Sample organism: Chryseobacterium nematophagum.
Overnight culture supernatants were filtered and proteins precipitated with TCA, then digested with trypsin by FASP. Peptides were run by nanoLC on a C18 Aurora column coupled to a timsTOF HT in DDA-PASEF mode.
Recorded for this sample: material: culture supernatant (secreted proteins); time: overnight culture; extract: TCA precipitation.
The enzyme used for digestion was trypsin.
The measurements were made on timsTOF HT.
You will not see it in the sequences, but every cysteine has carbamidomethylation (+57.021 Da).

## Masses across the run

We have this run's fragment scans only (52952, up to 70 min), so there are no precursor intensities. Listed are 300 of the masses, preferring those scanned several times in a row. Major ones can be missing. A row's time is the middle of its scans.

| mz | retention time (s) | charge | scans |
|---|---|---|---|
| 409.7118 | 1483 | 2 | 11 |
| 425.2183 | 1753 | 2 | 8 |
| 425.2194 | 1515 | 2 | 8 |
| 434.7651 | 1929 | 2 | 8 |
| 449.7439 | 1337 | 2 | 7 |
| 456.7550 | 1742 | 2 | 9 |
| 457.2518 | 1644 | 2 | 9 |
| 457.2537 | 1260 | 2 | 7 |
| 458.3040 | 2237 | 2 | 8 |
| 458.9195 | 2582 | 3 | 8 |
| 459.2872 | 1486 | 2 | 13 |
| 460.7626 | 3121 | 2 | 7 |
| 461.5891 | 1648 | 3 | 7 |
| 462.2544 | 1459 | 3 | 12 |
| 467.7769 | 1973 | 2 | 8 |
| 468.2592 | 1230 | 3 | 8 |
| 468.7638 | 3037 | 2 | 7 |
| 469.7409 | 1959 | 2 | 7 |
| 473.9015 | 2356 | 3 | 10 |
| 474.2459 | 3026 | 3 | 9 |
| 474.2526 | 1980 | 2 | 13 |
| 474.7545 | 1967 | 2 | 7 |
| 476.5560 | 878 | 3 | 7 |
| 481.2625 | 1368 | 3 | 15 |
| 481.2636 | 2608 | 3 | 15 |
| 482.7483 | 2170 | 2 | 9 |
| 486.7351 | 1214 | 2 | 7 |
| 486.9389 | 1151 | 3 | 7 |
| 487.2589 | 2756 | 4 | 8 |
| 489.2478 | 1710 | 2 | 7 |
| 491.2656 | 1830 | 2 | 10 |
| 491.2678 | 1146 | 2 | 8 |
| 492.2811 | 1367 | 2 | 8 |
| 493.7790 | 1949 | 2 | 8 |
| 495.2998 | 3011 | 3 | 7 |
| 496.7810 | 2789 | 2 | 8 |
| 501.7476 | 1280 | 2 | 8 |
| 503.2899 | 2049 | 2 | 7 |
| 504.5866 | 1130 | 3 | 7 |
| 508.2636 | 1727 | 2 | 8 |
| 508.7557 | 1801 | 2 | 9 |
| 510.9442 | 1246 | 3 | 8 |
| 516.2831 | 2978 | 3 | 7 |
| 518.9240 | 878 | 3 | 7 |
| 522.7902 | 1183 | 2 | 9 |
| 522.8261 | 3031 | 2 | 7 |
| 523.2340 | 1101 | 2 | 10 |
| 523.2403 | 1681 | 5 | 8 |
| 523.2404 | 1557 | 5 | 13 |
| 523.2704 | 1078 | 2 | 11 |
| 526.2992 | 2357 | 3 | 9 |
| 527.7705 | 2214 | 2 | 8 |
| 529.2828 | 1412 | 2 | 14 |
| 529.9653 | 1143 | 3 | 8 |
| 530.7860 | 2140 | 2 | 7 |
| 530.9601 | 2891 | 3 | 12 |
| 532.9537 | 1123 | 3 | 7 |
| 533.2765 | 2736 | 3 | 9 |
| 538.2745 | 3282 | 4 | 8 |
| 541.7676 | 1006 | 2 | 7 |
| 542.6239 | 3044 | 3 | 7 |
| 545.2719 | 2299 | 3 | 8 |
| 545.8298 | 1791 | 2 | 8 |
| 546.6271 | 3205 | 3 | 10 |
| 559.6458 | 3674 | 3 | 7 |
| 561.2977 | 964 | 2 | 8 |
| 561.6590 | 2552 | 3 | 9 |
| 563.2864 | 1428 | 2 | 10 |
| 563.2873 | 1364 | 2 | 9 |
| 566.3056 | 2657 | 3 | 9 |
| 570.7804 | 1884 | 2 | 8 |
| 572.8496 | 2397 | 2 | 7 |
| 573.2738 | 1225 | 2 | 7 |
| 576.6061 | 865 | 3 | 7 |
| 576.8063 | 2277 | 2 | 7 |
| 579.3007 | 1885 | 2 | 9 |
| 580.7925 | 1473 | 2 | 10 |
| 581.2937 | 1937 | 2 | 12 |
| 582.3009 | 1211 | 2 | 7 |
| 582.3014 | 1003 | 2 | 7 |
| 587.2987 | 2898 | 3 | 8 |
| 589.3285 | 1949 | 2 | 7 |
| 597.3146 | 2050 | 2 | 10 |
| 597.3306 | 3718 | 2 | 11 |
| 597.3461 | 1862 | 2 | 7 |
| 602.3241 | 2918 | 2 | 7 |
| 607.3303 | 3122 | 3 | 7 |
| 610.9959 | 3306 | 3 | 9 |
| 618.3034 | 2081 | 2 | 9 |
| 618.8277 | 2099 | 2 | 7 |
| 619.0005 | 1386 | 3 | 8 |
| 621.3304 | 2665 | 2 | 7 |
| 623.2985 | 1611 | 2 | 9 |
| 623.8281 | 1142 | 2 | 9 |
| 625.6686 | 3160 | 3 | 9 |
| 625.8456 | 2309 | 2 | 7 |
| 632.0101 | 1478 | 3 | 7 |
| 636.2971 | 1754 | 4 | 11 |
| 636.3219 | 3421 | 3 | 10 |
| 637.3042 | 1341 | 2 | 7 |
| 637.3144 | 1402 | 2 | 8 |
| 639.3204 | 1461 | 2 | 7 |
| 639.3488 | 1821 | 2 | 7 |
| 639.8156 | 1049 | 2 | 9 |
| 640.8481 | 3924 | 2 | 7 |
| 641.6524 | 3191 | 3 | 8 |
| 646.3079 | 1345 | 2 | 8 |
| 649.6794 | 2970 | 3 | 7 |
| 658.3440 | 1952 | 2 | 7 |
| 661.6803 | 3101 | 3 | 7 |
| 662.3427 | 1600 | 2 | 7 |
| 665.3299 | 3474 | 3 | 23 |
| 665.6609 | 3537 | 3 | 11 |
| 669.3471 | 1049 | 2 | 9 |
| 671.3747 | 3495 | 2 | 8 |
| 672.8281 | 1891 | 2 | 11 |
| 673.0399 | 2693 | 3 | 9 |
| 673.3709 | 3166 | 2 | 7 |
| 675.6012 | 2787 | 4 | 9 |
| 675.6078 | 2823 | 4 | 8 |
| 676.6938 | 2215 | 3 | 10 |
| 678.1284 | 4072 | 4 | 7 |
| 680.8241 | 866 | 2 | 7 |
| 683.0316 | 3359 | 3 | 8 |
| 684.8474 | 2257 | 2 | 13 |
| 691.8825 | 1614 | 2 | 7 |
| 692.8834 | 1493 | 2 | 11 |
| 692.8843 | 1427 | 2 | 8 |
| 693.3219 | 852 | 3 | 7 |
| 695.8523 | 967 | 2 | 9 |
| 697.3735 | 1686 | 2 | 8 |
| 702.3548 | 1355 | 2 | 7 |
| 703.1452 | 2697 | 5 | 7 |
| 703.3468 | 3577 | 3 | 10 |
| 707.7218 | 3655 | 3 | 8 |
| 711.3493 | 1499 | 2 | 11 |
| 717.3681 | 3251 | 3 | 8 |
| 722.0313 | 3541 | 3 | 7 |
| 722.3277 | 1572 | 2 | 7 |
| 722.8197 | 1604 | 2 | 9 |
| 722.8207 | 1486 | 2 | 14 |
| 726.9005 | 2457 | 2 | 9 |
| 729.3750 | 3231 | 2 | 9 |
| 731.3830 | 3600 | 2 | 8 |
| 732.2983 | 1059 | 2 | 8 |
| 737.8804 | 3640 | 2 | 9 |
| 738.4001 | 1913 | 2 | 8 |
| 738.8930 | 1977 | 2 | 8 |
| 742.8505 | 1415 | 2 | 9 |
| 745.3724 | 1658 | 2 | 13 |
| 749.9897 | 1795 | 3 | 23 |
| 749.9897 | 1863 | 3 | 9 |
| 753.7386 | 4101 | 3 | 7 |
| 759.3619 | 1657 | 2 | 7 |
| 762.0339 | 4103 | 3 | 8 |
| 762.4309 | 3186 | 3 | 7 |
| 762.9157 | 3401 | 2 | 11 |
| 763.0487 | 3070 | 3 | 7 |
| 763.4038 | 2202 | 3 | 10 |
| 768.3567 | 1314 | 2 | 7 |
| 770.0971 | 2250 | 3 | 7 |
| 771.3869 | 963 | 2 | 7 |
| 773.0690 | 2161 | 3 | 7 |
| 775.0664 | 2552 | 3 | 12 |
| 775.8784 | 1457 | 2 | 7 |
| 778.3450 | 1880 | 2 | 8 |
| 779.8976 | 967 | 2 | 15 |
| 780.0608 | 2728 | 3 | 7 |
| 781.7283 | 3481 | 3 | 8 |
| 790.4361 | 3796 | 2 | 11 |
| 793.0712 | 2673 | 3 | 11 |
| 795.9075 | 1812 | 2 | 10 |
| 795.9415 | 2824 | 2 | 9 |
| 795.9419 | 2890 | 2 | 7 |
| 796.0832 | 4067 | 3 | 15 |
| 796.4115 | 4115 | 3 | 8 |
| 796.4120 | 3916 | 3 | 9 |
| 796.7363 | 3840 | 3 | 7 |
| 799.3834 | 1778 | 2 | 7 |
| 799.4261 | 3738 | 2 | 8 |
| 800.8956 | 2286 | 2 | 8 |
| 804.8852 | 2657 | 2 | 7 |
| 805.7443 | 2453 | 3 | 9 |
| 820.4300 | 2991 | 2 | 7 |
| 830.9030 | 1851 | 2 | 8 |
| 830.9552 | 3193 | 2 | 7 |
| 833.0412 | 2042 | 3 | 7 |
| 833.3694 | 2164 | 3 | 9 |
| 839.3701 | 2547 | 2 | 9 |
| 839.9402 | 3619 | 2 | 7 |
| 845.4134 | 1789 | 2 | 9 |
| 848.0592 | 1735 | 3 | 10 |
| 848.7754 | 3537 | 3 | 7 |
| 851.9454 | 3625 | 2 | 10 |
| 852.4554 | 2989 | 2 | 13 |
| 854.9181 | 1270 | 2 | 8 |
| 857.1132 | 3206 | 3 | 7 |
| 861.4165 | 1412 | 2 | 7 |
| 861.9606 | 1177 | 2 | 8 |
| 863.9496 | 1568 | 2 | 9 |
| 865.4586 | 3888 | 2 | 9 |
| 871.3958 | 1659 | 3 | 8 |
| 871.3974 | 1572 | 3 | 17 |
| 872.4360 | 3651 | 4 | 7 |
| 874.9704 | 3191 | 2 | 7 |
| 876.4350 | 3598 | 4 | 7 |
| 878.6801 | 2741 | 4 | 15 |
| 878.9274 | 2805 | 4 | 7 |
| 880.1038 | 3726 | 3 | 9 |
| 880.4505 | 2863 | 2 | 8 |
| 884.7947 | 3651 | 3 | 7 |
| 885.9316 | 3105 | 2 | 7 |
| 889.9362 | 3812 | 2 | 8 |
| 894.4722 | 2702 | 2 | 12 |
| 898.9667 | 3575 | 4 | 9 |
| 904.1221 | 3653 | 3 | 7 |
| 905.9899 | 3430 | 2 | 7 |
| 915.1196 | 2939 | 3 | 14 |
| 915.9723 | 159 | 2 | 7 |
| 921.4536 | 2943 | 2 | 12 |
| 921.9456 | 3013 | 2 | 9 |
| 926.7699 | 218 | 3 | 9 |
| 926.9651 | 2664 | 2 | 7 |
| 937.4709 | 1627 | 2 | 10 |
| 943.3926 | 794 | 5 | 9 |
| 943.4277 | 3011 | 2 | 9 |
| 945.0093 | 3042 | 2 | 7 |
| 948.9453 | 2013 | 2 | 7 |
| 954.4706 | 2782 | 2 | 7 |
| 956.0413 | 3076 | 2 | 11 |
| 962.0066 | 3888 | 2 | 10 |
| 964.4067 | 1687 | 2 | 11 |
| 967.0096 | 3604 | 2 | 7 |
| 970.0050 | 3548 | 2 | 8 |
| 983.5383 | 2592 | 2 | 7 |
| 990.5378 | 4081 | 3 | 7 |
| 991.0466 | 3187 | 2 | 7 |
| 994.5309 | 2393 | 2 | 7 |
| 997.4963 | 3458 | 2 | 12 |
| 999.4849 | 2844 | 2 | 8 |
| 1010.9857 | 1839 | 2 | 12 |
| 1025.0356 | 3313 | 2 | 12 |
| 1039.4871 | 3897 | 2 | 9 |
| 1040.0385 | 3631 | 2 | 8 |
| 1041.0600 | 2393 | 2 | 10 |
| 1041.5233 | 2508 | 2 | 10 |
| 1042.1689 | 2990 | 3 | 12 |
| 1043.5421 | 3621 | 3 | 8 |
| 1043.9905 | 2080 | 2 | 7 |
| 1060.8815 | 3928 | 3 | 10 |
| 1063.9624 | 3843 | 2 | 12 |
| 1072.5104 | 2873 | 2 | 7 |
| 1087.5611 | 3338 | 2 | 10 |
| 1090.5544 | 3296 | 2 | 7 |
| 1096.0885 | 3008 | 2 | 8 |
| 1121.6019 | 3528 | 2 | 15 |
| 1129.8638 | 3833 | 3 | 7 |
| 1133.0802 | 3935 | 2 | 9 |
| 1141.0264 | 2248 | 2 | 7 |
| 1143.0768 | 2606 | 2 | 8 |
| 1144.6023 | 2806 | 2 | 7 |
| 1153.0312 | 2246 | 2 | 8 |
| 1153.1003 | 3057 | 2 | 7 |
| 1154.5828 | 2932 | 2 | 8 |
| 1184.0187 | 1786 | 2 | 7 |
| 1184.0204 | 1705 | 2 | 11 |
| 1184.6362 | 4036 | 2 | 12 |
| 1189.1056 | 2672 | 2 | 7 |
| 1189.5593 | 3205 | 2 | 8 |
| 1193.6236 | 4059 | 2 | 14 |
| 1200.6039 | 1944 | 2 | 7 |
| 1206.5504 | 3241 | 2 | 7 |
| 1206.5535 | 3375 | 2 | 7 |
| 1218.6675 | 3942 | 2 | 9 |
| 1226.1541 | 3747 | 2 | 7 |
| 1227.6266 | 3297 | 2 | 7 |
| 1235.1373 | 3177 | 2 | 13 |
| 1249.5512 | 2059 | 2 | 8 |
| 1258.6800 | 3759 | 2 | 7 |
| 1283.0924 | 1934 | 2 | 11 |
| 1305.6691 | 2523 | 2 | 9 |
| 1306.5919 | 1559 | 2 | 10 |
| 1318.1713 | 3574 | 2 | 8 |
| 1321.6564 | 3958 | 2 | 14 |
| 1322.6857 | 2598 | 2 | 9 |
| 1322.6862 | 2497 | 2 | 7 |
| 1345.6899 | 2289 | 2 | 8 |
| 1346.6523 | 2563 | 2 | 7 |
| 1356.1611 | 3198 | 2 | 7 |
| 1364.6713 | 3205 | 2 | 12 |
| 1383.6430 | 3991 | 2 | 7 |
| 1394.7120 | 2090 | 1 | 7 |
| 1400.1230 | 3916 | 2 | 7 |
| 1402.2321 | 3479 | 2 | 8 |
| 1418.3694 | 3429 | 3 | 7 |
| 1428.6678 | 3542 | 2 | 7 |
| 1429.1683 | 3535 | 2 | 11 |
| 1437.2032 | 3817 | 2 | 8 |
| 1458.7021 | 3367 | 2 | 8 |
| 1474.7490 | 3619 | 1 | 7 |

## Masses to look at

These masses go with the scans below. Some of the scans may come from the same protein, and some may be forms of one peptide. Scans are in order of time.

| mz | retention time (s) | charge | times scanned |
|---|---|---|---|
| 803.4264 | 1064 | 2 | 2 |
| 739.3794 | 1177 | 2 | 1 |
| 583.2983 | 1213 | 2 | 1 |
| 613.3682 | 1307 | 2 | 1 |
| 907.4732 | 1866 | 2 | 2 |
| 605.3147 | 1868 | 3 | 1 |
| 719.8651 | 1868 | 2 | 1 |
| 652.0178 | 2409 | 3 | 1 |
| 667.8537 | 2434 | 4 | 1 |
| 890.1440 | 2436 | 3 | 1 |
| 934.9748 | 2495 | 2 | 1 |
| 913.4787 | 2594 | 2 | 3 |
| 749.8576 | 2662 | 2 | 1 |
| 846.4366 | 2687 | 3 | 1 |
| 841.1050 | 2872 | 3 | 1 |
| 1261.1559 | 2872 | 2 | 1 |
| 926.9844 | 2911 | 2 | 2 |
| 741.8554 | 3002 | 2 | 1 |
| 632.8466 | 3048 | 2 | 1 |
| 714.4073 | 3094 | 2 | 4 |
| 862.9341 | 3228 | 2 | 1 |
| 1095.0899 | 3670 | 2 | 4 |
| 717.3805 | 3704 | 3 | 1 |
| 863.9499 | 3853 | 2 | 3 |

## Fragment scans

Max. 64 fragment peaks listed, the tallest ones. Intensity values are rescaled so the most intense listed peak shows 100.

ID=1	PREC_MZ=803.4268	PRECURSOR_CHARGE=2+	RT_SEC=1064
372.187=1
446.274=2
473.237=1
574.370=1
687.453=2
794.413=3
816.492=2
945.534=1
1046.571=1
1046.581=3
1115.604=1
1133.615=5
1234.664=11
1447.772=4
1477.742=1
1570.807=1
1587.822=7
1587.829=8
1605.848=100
Assigned peaks:
372.187,b4
446.274,y4
473.237,b5
574.370,y5
687.453,y6
794.413,prec-18^2
816.492,y7
945.534,y8
1046.581,y9
1115.604,y10-18
1133.615,y10
1234.664,y11
1447.772,y13
1605.848,prec
Peptide: SANVTSTEEIKGNKK, probability 99%
Protein: LysM peptidoglycan-binding domain-containing protein (D1632_03620, A0A3M7LFW1)

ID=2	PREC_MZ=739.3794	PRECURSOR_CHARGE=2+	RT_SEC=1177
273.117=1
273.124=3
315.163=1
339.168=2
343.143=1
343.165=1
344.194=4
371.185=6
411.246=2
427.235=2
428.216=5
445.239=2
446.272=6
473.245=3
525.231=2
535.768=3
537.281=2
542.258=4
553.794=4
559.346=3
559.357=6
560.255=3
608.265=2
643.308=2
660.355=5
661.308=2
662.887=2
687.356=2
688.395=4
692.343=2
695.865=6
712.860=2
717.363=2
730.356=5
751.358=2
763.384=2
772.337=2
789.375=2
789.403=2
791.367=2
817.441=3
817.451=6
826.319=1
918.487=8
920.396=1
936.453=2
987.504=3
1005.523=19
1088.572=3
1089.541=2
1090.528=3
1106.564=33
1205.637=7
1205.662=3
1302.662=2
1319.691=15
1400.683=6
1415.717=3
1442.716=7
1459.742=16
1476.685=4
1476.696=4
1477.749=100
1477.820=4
Compared with scan 1, the neutral mass is about 128.09 Da lighter. The peaks in common include scan 1's b5. Shifted by that mass: that scan's y5 to 446.272 (y4 here), y6 to 559.357 (y5 here), y7 to 688.395 (y6 here), y8 to 817.441 (y7 here), y9 to 918.487 (y8 here).
Assigned peaks:
273.117,b3
445.239,a5
446.272,y4
473.245,b5
542.258,b6-18
553.794,y10^2
559.357,y5
643.308,b7-18
660.355,y12^2
661.308,b7
687.356,y13-17^2
688.395,y6
695.865,y13^2
772.337,b8-18
817.441,y7
918.487,y8
987.504,y9-18
1005.523,y9
1088.572,y10-18
1089.541,y10-17
1106.564,y10
1205.637,y11
1302.662,y12-17
1319.691,y12
1477.749,prec
Peptide: SANVTSTEEIKGNK, probability 99%
Protein: LysM peptidoglycan-binding domain-containing protein (D1632_03620, A0A3M7LFW1)

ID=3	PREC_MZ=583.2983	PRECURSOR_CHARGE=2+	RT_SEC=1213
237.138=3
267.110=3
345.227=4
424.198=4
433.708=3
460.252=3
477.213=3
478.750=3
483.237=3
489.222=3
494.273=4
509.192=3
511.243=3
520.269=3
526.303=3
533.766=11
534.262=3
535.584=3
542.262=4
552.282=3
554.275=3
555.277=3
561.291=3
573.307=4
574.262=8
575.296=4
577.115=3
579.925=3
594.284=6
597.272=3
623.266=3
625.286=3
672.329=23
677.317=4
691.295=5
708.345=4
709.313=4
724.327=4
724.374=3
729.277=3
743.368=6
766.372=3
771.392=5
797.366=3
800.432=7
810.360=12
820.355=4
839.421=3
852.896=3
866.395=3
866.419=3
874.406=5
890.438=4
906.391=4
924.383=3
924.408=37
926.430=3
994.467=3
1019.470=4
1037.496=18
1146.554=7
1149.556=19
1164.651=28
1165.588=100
Assigned peaks:
555.277,b5-17
594.284,y5
691.295,y6-18
709.313,y6
743.368,b7
810.360,y7
890.438,b8
906.391,y8-18
924.408,y8
1019.470,b9
1037.496,y9
1165.588,prec
Peptide: KINTDGNFEK, probability 99%
Protein: LysM peptidoglycan-binding domain-containing protein (D1632_03620, A0A3M7LFW1)

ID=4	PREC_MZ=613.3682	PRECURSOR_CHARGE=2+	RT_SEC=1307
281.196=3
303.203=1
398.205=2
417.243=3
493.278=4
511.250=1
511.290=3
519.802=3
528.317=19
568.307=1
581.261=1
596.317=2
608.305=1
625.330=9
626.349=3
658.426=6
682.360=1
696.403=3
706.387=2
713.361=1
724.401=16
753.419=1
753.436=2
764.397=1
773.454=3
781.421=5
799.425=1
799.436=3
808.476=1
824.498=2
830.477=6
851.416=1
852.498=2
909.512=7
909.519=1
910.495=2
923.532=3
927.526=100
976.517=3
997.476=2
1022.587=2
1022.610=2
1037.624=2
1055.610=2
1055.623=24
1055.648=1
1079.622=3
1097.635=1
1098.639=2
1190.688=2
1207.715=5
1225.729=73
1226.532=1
Assigned peaks:
281.196,b3-18
303.203,y3
398.205,int KPGD
417.243,y4
511.290,int PGDKI
519.802,y10-17^2
528.317,y10^2
568.307,b6
625.330,int PGDKIN
658.426,y6
696.403,b7
773.454,y7
830.477,y8
909.512,y9-18
910.495,y9-17
923.532,b9
927.526,y9
1022.610,b10
1055.623,y10
1079.622,b11
1225.729,prec
Peptide: GLKPGDKINVGK, probability 99%
Protein: LysM peptidoglycan-binding domain-containing protein (D1632_03620, A0A3M7LFW1)

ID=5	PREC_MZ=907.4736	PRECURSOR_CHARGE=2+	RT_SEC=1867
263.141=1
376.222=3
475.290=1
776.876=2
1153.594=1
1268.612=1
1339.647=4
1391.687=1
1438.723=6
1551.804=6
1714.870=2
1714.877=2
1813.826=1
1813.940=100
Assigned peaks:
263.141,b2
376.222,b3
475.290,b4
1153.594,y10
1268.612,y11
1339.647,y12
1391.687,b13
1438.723,y13
1551.804,y14
1714.870,y15
1813.940,prec
Peptide: VYIVADSDKTNANYIK, probability 90%
Protein: LysM peptidoglycan-binding domain-containing protein (D1632_03620, A0A3M7LFW1)

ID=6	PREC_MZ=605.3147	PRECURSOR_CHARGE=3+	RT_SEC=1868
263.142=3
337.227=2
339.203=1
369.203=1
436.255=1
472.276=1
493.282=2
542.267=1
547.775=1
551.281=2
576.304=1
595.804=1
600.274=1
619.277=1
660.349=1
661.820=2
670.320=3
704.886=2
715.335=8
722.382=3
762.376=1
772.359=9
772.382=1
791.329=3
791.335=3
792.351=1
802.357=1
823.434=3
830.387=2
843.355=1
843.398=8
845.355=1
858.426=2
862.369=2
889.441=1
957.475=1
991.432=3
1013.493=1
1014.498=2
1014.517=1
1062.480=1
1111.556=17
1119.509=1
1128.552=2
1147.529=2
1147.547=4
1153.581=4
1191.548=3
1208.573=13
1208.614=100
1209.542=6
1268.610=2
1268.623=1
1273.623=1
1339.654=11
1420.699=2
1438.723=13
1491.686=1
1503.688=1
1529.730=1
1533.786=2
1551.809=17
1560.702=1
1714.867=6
The same neutral mass as scan 5, in a different charge state and at about the same time. Recurring here: scan 5's b2, y10, y11, y12, y13, y14 and y15.
Assigned peaks:
263.142,b2
661.820,y12-17^2
670.320,y12^2
722.382,y6
823.434,y7
1153.581,y10
1268.610,y11
1339.654,y12
1420.699,y13-18
1438.723,y13
1533.786,y14-18
1551.809,y14
1714.867,y15
Peptide: VYIVADSDKTNANYIK, probability 99%
Protein: LysM peptidoglycan-binding domain-containing protein (D1632_03620, A0A3M7LFW1)

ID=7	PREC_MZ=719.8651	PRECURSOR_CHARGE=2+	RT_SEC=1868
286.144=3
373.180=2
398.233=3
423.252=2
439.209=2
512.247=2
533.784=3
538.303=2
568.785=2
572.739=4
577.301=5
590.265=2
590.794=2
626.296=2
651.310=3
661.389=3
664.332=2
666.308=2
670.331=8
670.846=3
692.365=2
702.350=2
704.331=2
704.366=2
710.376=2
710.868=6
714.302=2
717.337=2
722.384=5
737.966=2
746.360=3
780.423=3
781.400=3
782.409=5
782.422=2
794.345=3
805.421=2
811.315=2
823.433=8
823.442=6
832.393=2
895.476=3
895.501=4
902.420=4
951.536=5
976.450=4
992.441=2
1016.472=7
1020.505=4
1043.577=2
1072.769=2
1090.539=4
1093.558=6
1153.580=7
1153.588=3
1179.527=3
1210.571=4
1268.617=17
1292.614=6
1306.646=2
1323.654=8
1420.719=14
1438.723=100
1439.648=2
Relative to scan 6, this peptide measures about 375.21 Da lighter. The peaks in common include scan 6's y6, y7, y10, y11 and y12^2.
Assigned peaks:
286.144,b3
423.252,y3
533.784,y9^2
568.785,y10-17^2
577.301,y10^2
590.265,b11^2
626.296,y11-17^2
670.331,y12^2
710.868,prec-18^2
717.337,b7
722.384,y6
805.421,y7-18
823.433,y7
902.420,b9
951.536,y8
1016.472,b10
1153.588,y10
1179.527,b11
1268.617,y11
1292.614,b12
1438.723,prec
Peptide: VADSDKTNANYIK, probability 99%
Protein: LysM peptidoglycan-binding domain-containing protein (D1632_03620, A0A3M7LFW1)

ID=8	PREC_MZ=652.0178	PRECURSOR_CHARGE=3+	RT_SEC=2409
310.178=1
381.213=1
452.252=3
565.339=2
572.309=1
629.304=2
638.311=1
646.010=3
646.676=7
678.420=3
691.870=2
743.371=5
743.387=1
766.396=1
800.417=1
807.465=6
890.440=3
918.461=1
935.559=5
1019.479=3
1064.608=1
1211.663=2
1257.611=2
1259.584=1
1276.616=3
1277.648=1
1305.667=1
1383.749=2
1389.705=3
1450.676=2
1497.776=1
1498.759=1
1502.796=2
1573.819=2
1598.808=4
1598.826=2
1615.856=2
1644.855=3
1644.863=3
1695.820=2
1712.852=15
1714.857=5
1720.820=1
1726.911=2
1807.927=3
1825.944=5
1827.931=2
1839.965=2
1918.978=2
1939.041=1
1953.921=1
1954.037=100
Relative to scan 3, the neutral mass is about 788.45 Da heavier. The peaks in common include that scan's b7, b8 and b9. Shifted by that mass: scan 3's y6 to 1497.776 (y13 here), y7 to 1598.808 (y14 here), y8 to 1712.852 (y15 here), y9 to 1825.944 (y16 here).
Assigned peaks:
310.178,y2
381.213,y3
452.252,y4
565.339,y5
572.309,b5
646.010,prec-18^3
678.420,y6
691.870,y12^2
743.371,b7
743.387,b13-17^2
807.465,y7
890.440,b8
935.559,y8
1019.479,b9
1064.608,y9
1211.663,y10
1259.584,b11-17
1276.616,b11
1389.705,b12
1497.776,y13
1502.796,b13
1573.819,b14
1598.808,y14
1644.863,b15
1695.820,y15-17
1712.852,y15
1807.927,b16
1825.944,y16
1954.037,prec
Peptide: KINTDGNFEKEILAAYK, probability 99%
Protein: LysM peptidoglycan-binding domain-containing protein (D1632_03620, A0A3M7LFW1)

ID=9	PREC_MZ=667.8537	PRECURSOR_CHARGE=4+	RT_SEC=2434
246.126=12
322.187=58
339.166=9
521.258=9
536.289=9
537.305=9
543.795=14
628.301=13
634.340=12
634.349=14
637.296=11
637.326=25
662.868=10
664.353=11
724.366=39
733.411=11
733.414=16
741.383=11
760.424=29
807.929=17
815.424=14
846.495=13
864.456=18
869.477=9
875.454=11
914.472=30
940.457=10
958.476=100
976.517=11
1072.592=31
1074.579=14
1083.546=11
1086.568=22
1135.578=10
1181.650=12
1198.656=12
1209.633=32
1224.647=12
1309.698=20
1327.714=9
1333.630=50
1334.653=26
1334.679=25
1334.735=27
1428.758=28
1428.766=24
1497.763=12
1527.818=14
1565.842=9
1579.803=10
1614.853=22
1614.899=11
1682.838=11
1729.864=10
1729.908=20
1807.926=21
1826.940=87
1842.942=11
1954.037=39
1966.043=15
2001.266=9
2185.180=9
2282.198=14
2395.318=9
Assigned peaks:
246.126,a2
521.258,y5
634.340,y6
733.411,y7
846.495,y8
1072.592,y10
1074.579,b19^2
1497.763,b13
1565.842,y14
1579.803,b14-17
2185.180,y20
2282.198,y21
2395.318,y22
Peptide: CILPNIGHTPHKEVPELVLESSAK, probability 90%
Protein: Alpha/beta hydrolase (D1632_14240, A0A3M7L9P1)

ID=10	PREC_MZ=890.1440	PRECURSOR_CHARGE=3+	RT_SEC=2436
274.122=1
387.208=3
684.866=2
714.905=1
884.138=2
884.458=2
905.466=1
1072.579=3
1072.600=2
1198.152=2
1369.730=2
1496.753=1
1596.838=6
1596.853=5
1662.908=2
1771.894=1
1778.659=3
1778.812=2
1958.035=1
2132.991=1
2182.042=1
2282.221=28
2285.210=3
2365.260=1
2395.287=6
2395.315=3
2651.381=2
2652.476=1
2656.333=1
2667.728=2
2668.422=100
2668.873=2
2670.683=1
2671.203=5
The same neutral mass as scan 9, in a different charge state and at about the same time. The peaks in common include scan 9's y10, y21 and y22.
Assigned peaks:
274.122,b2
387.208,b3
684.866,b12^2
714.905,y13^2
884.138,prec-18^3
884.458,prec-17^3
905.466,b8
1072.579,y10
1198.152,y22^2
1596.838,b14
1662.908,y15
1958.035,y18
2282.221,y21
2395.287,y22
2668.422,prec
Peptide: CILPNIGHTPHKEVPELVLESSAK, probability 90%
Protein: Alpha/beta hydrolase (D1632_14240, A0A3M7L9P1)

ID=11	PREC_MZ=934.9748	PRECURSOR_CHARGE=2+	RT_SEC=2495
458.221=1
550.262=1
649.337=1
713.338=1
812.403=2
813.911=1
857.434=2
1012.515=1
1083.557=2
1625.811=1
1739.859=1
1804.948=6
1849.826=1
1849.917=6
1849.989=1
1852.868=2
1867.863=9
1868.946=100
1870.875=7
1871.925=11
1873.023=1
Assigned peaks:
458.221,b4
550.262,y4
713.338,y5
812.403,y6
857.434,b8
1012.515,y8
1083.557,y9
1868.946,prec
Peptide: KVDDLSQASLVYLM[+15.9949]DR, probability 90%
Protein: LysM peptidoglycan-binding domain-containing protein (D1632_03620, A0A3M7LFW1)

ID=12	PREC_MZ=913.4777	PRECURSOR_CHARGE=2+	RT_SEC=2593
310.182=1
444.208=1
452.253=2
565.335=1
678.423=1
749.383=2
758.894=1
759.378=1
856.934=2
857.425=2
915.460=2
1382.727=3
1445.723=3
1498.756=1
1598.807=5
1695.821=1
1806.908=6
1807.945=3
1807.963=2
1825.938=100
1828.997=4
Against scan 8, this peptide measures about 128.09 Da lighter. Shared peaks include scan 8's y2, y4, y5, y6 and y14. Moved by the same mass: scan 8's b5 to 444.208 (b4 here), b14 to 1445.723 (b13 here).
Assigned peaks:
310.182,y2
444.208,b4
452.253,y4
565.335,y5
678.423,y6
749.383,y13^2
758.894,b14^2
856.934,y15^2
1382.727,y12
1445.723,b13
1498.756,b14-18
1598.807,y14
1695.821,y15-17
1825.938,prec
Peptide: INTDGNFEKEILAAYK, probability 99%
Protein: LysM peptidoglycan-binding domain-containing protein (D1632_03620, A0A3M7LFW1)

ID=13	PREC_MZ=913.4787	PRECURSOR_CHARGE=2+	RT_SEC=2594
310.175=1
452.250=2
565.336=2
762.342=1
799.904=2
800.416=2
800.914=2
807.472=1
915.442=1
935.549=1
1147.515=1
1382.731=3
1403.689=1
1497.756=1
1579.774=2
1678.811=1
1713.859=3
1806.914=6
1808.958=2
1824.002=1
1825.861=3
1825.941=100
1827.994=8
The same precursor as scan 12 and at about the same time. Shared peaks include that scan's y2, y4, y5 and y12.
Assigned peaks:
310.175,y2
452.250,y4
565.336,y5
762.342,b7
799.904,y14^2
935.549,y8
1382.731,y12
1497.756,y13
1825.941,prec
Peptide: INTDGNFEKEILAAYK, probability 90%
Protein: LysM peptidoglycan-binding domain-containing protein (D1632_03620, A0A3M7LFW1)

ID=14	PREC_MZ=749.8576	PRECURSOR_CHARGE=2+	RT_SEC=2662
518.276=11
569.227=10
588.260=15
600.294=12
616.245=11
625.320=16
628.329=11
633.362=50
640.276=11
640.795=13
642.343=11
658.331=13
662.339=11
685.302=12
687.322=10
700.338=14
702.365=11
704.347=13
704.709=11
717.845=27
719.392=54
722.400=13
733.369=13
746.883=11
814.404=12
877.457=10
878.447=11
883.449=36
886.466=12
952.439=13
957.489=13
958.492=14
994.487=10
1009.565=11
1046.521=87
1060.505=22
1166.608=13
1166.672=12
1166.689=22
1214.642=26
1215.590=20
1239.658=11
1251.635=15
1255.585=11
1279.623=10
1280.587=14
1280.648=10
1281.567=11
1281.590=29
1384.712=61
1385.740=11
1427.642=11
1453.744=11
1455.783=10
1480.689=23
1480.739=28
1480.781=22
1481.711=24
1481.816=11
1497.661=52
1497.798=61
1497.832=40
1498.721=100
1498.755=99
Assigned peaks:
616.245,b5
633.362,y5
640.795,y10^2
883.449,y7
1046.521,y8
1280.587,y10
1427.642,y11
Peptide: AFSM[+15.9949]YYSPIFEK, probability 90%
Protein: LysM peptidoglycan-binding domain-containing protein (D1632_03620, A0A3M7LFW1)

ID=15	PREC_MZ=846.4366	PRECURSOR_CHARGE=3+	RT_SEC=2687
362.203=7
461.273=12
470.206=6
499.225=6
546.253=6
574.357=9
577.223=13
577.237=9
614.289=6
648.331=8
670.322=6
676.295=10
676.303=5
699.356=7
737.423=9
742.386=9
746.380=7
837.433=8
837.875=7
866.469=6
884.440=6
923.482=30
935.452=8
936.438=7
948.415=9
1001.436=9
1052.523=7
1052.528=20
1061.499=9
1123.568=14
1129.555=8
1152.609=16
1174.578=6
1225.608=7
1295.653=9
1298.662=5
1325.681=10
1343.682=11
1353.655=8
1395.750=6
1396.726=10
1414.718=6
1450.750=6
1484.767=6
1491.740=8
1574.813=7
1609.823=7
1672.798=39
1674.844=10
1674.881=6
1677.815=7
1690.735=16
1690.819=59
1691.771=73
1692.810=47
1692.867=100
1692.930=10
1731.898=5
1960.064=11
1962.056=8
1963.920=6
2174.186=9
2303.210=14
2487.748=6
Assigned peaks:
362.203,y3
461.273,y4
574.357,y5
577.223,b5
648.331,y12^2
676.295,b6
699.356,b13-17^2
737.423,y6
866.469,y7
923.482,y8
1052.528,y9
1123.568,y10
1129.555,b10
1225.608,y22^2
1295.653,y12
1325.681,b12-18
1343.682,b12
1396.726,b13-18
1414.718,b13
1963.920,b18
2174.186,y20
2303.210,y21
Peptide: SM[+15.9949]ENVVDKPLLTAAEGEYIVQSK, probability 99%
Protein: LysM peptidoglycan-binding domain-containing protein (D1632_03620, A0A3M7LFW1)

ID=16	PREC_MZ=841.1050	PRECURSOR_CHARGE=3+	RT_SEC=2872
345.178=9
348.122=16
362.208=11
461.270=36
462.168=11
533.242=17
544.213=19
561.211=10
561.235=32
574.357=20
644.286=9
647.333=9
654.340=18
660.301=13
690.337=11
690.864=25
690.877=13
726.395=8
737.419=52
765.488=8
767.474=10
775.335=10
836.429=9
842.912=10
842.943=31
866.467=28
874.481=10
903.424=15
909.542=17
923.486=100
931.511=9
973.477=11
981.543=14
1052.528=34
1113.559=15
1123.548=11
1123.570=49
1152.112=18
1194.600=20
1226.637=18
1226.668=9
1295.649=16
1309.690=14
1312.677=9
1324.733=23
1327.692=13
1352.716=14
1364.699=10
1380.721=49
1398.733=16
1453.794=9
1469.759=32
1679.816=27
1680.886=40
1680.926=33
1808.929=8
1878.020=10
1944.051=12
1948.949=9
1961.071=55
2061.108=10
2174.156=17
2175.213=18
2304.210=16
Compared with scan 15, the neutral mass is about 15.99 Da lighter. Recurring here: scan 15's y5, y6, y7, y8, y9, y10, y12 and y20. Shifted by that mass: scan 15's b5 to 561.235, b6 to 660.301, b10 to 1113.559, b12 to 1327.692, b13 to 1398.733.
Assigned peaks:
345.178,y3-17
348.122,b3
362.208,y3
461.270,y4
462.168,b4
533.242,a5
544.213,b5-17
561.235,b5
574.357,y5
660.301,b6
690.864,b13-18^2
726.395,b14-18^2
737.419,y6
775.335,b7
866.467,y7
903.424,b8
923.486,y8
931.511,y17^2
1052.528,y9
1113.559,b10
1123.570,y10
1152.112,y21^2
1194.600,y11
1226.637,b11
1295.649,y12
1309.690,b12-18
1327.692,b12
1380.721,b13-18
1398.733,b13
1469.759,b14
1944.051,y18-17
1961.071,y18
2174.156,y20
Peptide: SMENVVDKPLLTAAEGEYIVQSK, probability 99%
Protein: LysM peptidoglycan-binding domain-containing protein (D1632_03620, A0A3M7LFW1)

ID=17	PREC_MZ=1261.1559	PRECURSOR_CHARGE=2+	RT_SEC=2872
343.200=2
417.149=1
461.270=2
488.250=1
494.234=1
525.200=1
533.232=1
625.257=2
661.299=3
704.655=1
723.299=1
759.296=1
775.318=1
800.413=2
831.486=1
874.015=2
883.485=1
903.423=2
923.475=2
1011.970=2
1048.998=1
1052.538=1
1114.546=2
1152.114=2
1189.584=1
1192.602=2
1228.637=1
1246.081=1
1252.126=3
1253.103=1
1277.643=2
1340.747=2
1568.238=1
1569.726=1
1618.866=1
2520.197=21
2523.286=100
Same neutral mass as scan 16, at another charge and at about the same time. Shared peaks include that scan's b7, b8, y4, y8, y9 and y21^2.
Assigned peaks:
461.270,y4
775.318,b7
903.423,b8
923.475,y8
1052.538,y9
1152.114,y21^2
1252.126,prec-18^2
1277.643,y12-18
1618.866,y15
Peptide: SMENVVDKPLLTAAEGEYIVQSK, probability 90%
Protein: LysM peptidoglycan-binding domain-containing protein (D1632_03620, A0A3M7LFW1)

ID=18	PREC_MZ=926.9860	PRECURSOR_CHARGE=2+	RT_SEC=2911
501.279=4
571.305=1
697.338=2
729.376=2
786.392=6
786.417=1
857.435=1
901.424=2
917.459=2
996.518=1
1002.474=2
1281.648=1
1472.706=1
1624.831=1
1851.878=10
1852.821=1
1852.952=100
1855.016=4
Assigned peaks:
571.305,b5
697.338,y5
786.392,b7
857.435,b8
996.518,y8
1852.952,prec
Peptide: KVDDLSQASLVYLMDR, probability 90%
Protein: LysM peptidoglycan-binding domain-containing protein (D1632_03620, A0A3M7LFW1)

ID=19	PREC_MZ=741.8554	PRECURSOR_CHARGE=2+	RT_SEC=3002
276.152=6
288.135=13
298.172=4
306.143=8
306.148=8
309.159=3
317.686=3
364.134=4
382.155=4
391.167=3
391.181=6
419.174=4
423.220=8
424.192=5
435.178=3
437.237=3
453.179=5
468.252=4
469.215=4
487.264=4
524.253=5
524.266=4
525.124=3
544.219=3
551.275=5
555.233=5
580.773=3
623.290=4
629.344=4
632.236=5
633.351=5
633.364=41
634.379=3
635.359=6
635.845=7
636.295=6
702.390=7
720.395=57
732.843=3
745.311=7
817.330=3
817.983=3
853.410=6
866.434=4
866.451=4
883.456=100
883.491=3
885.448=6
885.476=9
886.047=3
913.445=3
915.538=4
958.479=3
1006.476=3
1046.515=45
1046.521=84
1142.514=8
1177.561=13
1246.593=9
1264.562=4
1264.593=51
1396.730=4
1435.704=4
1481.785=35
Relative to scan 14, the neutral mass is about 16.00 Da lighter. Shared peaks include that scan's y5, y7 and y8. Shifted by that mass: that scan's y10 to 1264.593.
Assigned peaks:
276.152,y2
288.135,b3-18
306.143,b3
419.174,b4-18
423.220,y3
580.773,y9-17^2
633.364,y5
702.390,y6-18
720.395,y6
732.843,prec-18^2
745.311,b6-18
866.434,y7-17
883.456,y7
1046.521,y8
1177.561,y9
1246.593,y10-18
1264.593,y10
Peptide: AFSMYYSPIFEK, probability 99%
Protein: LysM peptidoglycan-binding domain-containing protein (D1632_03620, A0A3M7LFW1)

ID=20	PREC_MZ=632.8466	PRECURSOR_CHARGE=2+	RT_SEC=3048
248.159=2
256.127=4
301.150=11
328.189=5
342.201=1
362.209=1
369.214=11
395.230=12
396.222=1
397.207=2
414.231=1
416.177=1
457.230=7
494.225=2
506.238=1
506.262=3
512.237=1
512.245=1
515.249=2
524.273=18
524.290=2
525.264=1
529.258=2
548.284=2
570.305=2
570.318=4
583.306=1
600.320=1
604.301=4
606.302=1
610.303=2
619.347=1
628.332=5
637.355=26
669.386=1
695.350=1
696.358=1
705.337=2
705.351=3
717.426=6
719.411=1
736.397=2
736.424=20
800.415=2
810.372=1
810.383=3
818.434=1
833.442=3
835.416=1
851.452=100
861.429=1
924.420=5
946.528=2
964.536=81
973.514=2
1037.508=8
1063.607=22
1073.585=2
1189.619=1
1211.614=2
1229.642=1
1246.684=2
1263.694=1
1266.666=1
Assigned peaks:
248.159,y2
301.150,b3
328.189,int VID
342.201,int VLE
395.230,y3
396.222,b4-18
397.207,b4-17
414.231,b4
457.230,int DVLE
506.262,y4-18
512.237,b5-17
524.273,y4
529.258,b5
619.347,y5-18
628.332,b6
637.355,y5
736.424,y6
833.442,y7-18
851.452,y7
946.528,y8-18
964.536,y8
1063.607,y9
Peptide: SNVIDVLEFTK, probability 99%
Protein: LysM peptidoglycan-binding domain-containing protein (D1632_03620, A0A3M7LFW1)

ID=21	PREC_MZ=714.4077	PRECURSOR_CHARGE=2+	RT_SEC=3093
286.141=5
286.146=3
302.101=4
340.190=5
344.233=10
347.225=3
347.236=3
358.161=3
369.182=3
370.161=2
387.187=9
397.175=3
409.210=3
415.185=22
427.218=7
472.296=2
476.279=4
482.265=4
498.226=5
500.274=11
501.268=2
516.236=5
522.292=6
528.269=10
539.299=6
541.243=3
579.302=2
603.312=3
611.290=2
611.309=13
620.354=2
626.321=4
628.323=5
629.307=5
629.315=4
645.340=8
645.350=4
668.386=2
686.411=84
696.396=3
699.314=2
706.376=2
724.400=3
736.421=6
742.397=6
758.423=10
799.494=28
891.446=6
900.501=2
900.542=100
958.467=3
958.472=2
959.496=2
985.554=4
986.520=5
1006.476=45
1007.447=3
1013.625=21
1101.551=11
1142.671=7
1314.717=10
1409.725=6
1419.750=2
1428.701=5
Assigned peaks:
286.141,b3
302.101,int GDE
340.190,int PLE
358.161,int DEI
387.187,a4
397.175,b4-18
415.185,b4
427.218,int PLES
500.274,a5
528.269,b5
611.309,b6-18
629.315,b6
686.411,y6
742.397,b7
799.494,y7
900.542,y8
1013.625,y9
1142.671,y10
1314.717,y12
Peptide: IGDEITLPLESIK, probability 99%
Protein: LysM peptidoglycan-binding domain-containing protein (D1632_03620, A0A3M7LFW1)

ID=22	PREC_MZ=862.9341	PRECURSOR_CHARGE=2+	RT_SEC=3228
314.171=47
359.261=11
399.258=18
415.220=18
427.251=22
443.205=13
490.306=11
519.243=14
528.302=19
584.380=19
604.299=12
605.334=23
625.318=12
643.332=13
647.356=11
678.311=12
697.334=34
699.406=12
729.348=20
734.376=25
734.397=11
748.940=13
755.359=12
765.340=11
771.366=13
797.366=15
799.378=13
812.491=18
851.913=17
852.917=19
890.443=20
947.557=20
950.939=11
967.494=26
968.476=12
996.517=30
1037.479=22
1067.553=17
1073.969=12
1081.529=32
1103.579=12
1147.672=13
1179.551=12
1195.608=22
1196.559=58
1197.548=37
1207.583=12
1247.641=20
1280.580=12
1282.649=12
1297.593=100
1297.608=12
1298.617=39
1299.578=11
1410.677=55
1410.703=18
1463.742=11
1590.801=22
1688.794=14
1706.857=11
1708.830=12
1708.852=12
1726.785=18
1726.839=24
Relative to scan 18, the neutral mass is about 128.10 Da lighter. Shared peaks include that scan's y5 and y8. Shifted by that mass: scan 18's b5 to 443.205 (b4 here), b8 to 729.348 (b7 here).
Assigned peaks:
415.220,a4
443.205,b4
697.334,y5
729.348,b7
996.517,y8
1067.553,y9
1195.608,y10
1282.649,y11
Peptide: VDDLSQASLVYLMDR, probability 90%
Protein: LysM peptidoglycan-binding domain-containing protein (D1632_03620, A0A3M7LFW1)
Likely interfering peptide: ALEITDNSFQDMVLK, 2+, precursor 862.43. Ions: b3 314.171, b4 427.251, y4 490.306, b5 528.302, y5 605.334, b6 643.332, y8 967.494, y9 1081.529, y10 1196.559, y11 1297.608

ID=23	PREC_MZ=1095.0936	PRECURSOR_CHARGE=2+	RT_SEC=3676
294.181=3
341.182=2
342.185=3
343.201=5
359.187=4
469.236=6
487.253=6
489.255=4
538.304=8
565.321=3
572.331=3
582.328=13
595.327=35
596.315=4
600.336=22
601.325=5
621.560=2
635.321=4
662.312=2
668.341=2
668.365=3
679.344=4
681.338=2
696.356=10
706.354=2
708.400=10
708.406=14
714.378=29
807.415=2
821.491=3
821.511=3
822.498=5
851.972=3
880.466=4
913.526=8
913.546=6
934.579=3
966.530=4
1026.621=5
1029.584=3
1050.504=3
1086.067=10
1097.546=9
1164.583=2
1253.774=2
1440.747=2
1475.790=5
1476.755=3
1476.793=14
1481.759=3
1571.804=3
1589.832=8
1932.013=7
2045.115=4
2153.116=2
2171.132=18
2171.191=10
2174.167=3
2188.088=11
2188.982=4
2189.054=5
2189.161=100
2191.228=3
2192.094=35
Assigned peaks:
294.181,y2
341.182,b4-18
359.187,b4
469.236,b5-18
487.253,b5
538.304,y4
582.328,b6-18
595.327,y5
600.336,b6
696.356,b7-18
708.406,y6
714.378,b7
821.491,y7
851.972,y15^2
934.579,y8
966.530,y17^2
1086.067,prec-18^2
1475.790,y13
1481.759,b14
1571.804,y14-18
1589.832,y14
1932.013,y17
2045.115,y18
2189.161,prec
Peptide: GSLTQINPNNTDLIIGPFFK, probability 99%
Protein: LysM peptidoglycan-binding domain-containing protein (D1632_03620, A0A3M7LFW1)

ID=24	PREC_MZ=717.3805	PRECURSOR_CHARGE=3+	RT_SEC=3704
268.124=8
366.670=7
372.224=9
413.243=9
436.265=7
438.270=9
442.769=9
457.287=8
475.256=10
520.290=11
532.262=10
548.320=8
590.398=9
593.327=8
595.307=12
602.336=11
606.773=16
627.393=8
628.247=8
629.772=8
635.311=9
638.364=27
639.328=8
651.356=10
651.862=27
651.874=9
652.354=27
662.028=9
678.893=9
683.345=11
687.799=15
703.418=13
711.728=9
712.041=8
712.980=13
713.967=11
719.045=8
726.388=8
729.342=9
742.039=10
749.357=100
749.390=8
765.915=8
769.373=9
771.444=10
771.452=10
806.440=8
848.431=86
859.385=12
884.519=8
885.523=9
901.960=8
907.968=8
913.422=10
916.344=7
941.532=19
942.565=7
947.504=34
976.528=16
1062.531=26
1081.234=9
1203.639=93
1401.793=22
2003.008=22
Assigned peaks:
366.670,y6-17^2
372.224,y3-17
442.769,b8^2
520.290,y4
593.327,b11-18^2
602.336,b11^2
635.311,y5
651.356,y17^3
651.862,b12^2
749.357,y6
771.444,b7
848.431,y7
884.519,b8
885.523,b8 iso1
941.532,b9
947.504,y8
976.528,y17^2
1062.531,y9
1203.639,b11
1401.793,b13
Peptide: TPPKYAIIGFDVVNDMLTR, probability 99%
Protein: LysM peptidoglycan-binding domain-containing protein (D1632_03620, A0A3M7LFW1)

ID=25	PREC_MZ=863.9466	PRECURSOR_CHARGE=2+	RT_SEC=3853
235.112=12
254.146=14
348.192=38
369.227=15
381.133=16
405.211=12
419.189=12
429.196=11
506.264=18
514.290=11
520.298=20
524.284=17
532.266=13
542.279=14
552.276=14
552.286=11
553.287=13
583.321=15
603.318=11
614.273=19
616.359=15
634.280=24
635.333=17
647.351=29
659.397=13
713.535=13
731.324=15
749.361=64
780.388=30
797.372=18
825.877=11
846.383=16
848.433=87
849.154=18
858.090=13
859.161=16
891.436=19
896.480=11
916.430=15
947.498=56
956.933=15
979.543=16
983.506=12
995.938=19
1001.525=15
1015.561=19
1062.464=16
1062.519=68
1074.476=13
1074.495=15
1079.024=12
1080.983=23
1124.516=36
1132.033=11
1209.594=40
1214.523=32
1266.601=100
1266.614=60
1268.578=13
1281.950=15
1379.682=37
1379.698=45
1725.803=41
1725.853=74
Relative to scan 24, this peptide measures about 423.24 Da lighter. Shared peaks include scan 24's y6, y7, y8 and y9. Moved by the same mass: scan 24's b11 to 780.388 (b7 here).
Assigned peaks:
348.192,b3
647.351,b6-18
749.361,y6
780.388,b7
848.433,y7
947.498,y8
1062.519,y9
1209.594,y10
1266.614,y11
1379.698,y12
Peptide: YAIIGFDVVNDMLTR, probability 99%
Protein: LysM peptidoglycan-binding domain-containing protein (D1632_03620, A0A3M7LFW1)

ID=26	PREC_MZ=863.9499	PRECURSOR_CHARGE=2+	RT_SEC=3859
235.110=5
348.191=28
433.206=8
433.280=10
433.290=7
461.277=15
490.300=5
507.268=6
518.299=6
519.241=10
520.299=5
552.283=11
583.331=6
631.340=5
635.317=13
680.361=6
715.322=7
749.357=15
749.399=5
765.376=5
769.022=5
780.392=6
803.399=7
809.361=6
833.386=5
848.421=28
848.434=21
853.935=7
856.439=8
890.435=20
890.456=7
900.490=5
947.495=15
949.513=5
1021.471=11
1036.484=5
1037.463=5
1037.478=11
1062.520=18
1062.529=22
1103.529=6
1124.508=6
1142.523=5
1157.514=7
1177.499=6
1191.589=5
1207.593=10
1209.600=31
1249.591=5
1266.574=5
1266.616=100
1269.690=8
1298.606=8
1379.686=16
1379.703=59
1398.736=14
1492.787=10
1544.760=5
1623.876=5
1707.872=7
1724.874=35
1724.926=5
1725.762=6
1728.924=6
The same precursor as scan 25 and at about the same time. Recurring here: scan 25's b7, y6, y7, y8, y9, y10, y11 and y12.
Assigned peaks:
235.110,b2
348.191,b3
433.206,int IGFD
433.280,a4
461.277,b4
490.300,a5
518.299,b5
520.299,y4
635.317,y5
749.357,y6
780.392,b7
848.434,y7
947.495,y8
1062.529,y9
1191.589,y10-18
1207.593,b11
1209.600,y10
1249.591,y11-17
1266.616,y11
1379.703,y12
1492.787,y13
Peptide: YAIIGFDVVNDMLTR, probability 99%
Protein: LysM peptidoglycan-binding domain-containing protein (D1632_03620, A0A3M7LFW1)

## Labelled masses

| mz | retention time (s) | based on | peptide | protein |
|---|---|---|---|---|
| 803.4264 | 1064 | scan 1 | SANVTSTEEIKGNKK | LysM peptidoglycan-binding domain-containing protein (A0A3M7LFW1) |
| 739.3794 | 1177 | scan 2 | SANVTSTEEIKGNK | LysM peptidoglycan-binding domain-containing protein (A0A3M7LFW1) |
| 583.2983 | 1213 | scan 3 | KINTDGNFEK | LysM peptidoglycan-binding domain-containing protein (A0A3M7LFW1) |
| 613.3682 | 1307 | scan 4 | GLKPGDKINVGK | LysM peptidoglycan-binding domain-containing protein (A0A3M7LFW1) |
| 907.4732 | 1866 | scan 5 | VYIVADSDKTNANYIK | LysM peptidoglycan-binding domain-containing protein (A0A3M7LFW1) |
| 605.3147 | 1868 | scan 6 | VYIVADSDKTNANYIK | LysM peptidoglycan-binding domain-containing protein (A0A3M7LFW1) |
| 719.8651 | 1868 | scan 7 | VADSDKTNANYIK | LysM peptidoglycan-binding domain-containing protein (A0A3M7LFW1) |
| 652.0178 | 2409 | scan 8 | KINTDGNFEKEILAAYK | LysM peptidoglycan-binding domain-containing protein (A0A3M7LFW1) |
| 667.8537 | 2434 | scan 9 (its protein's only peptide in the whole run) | CILPNIGHTPHKEVPELVLESSAK | Alpha/beta hydrolase (A0A3M7L9P1) (rests on one peptide) |
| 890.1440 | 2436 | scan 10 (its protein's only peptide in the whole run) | CILPNIGHTPHKEVPELVLESSAK | Alpha/beta hydrolase (A0A3M7L9P1) (rests on one peptide) |
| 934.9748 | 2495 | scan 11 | KVDDLSQASLVYLM[+15.9949]DR | LysM peptidoglycan-binding domain-containing protein (A0A3M7LFW1) |
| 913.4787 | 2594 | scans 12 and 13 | INTDGNFEKEILAAYK | LysM peptidoglycan-binding domain-containing protein (A0A3M7LFW1) |
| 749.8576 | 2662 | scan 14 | AFSM[+15.9949]YYSPIFEK | LysM peptidoglycan-binding domain-containing protein (A0A3M7LFW1) |
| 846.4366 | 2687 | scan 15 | SM[+15.9949]ENVVDKPLLTAAEGEYIVQSK | LysM peptidoglycan-binding domain-containing protein (A0A3M7LFW1) |
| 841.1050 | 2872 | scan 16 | SMENVVDKPLLTAAEGEYIVQSK | LysM peptidoglycan-binding domain-containing protein (A0A3M7LFW1) |
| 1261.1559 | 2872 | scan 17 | SMENVVDKPLLTAAEGEYIVQSK | LysM peptidoglycan-binding domain-containing protein (A0A3M7LFW1) |
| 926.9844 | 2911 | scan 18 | KVDDLSQASLVYLMDR | LysM peptidoglycan-binding domain-containing protein (A0A3M7LFW1) |
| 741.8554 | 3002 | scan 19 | AFSMYYSPIFEK | LysM peptidoglycan-binding domain-containing protein (A0A3M7LFW1) |
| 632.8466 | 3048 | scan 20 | SNVIDVLEFTK | LysM peptidoglycan-binding domain-containing protein (A0A3M7LFW1) |
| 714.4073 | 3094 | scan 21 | IGDEITLPLESIK | LysM peptidoglycan-binding domain-containing protein (A0A3M7LFW1) |
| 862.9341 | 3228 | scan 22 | VDDLSQASLVYLMDR | LysM peptidoglycan-binding domain-containing protein (A0A3M7LFW1) |
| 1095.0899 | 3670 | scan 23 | GSLTQINPNNTDLIIGPFFK | LysM peptidoglycan-binding domain-containing protein (A0A3M7LFW1) |
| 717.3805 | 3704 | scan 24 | TPPKYAIIGFDVVNDMLTR | LysM peptidoglycan-binding domain-containing protein (A0A3M7LFW1) |
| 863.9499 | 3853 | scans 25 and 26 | YAIIGFDVVNDMLTR | LysM peptidoglycan-binding domain-containing protein (A0A3M7LFW1) |

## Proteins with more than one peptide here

- Scans 1, 2, 3, 4, 5, 6, 7, 8, 11, 12, 13, 14, 15, 16, 17, 18, 19, 20, 21, 22, 23, 24, 25 and 26: 17 peptides of LysM peptidoglycan-binding domain-containing protein (D1632_03620, A0A3M7LFW1). These scans cover residues 114-126, 142-164, 192-218, 359-389, 438-453, 519-563 and 569-587 of its 632 residues.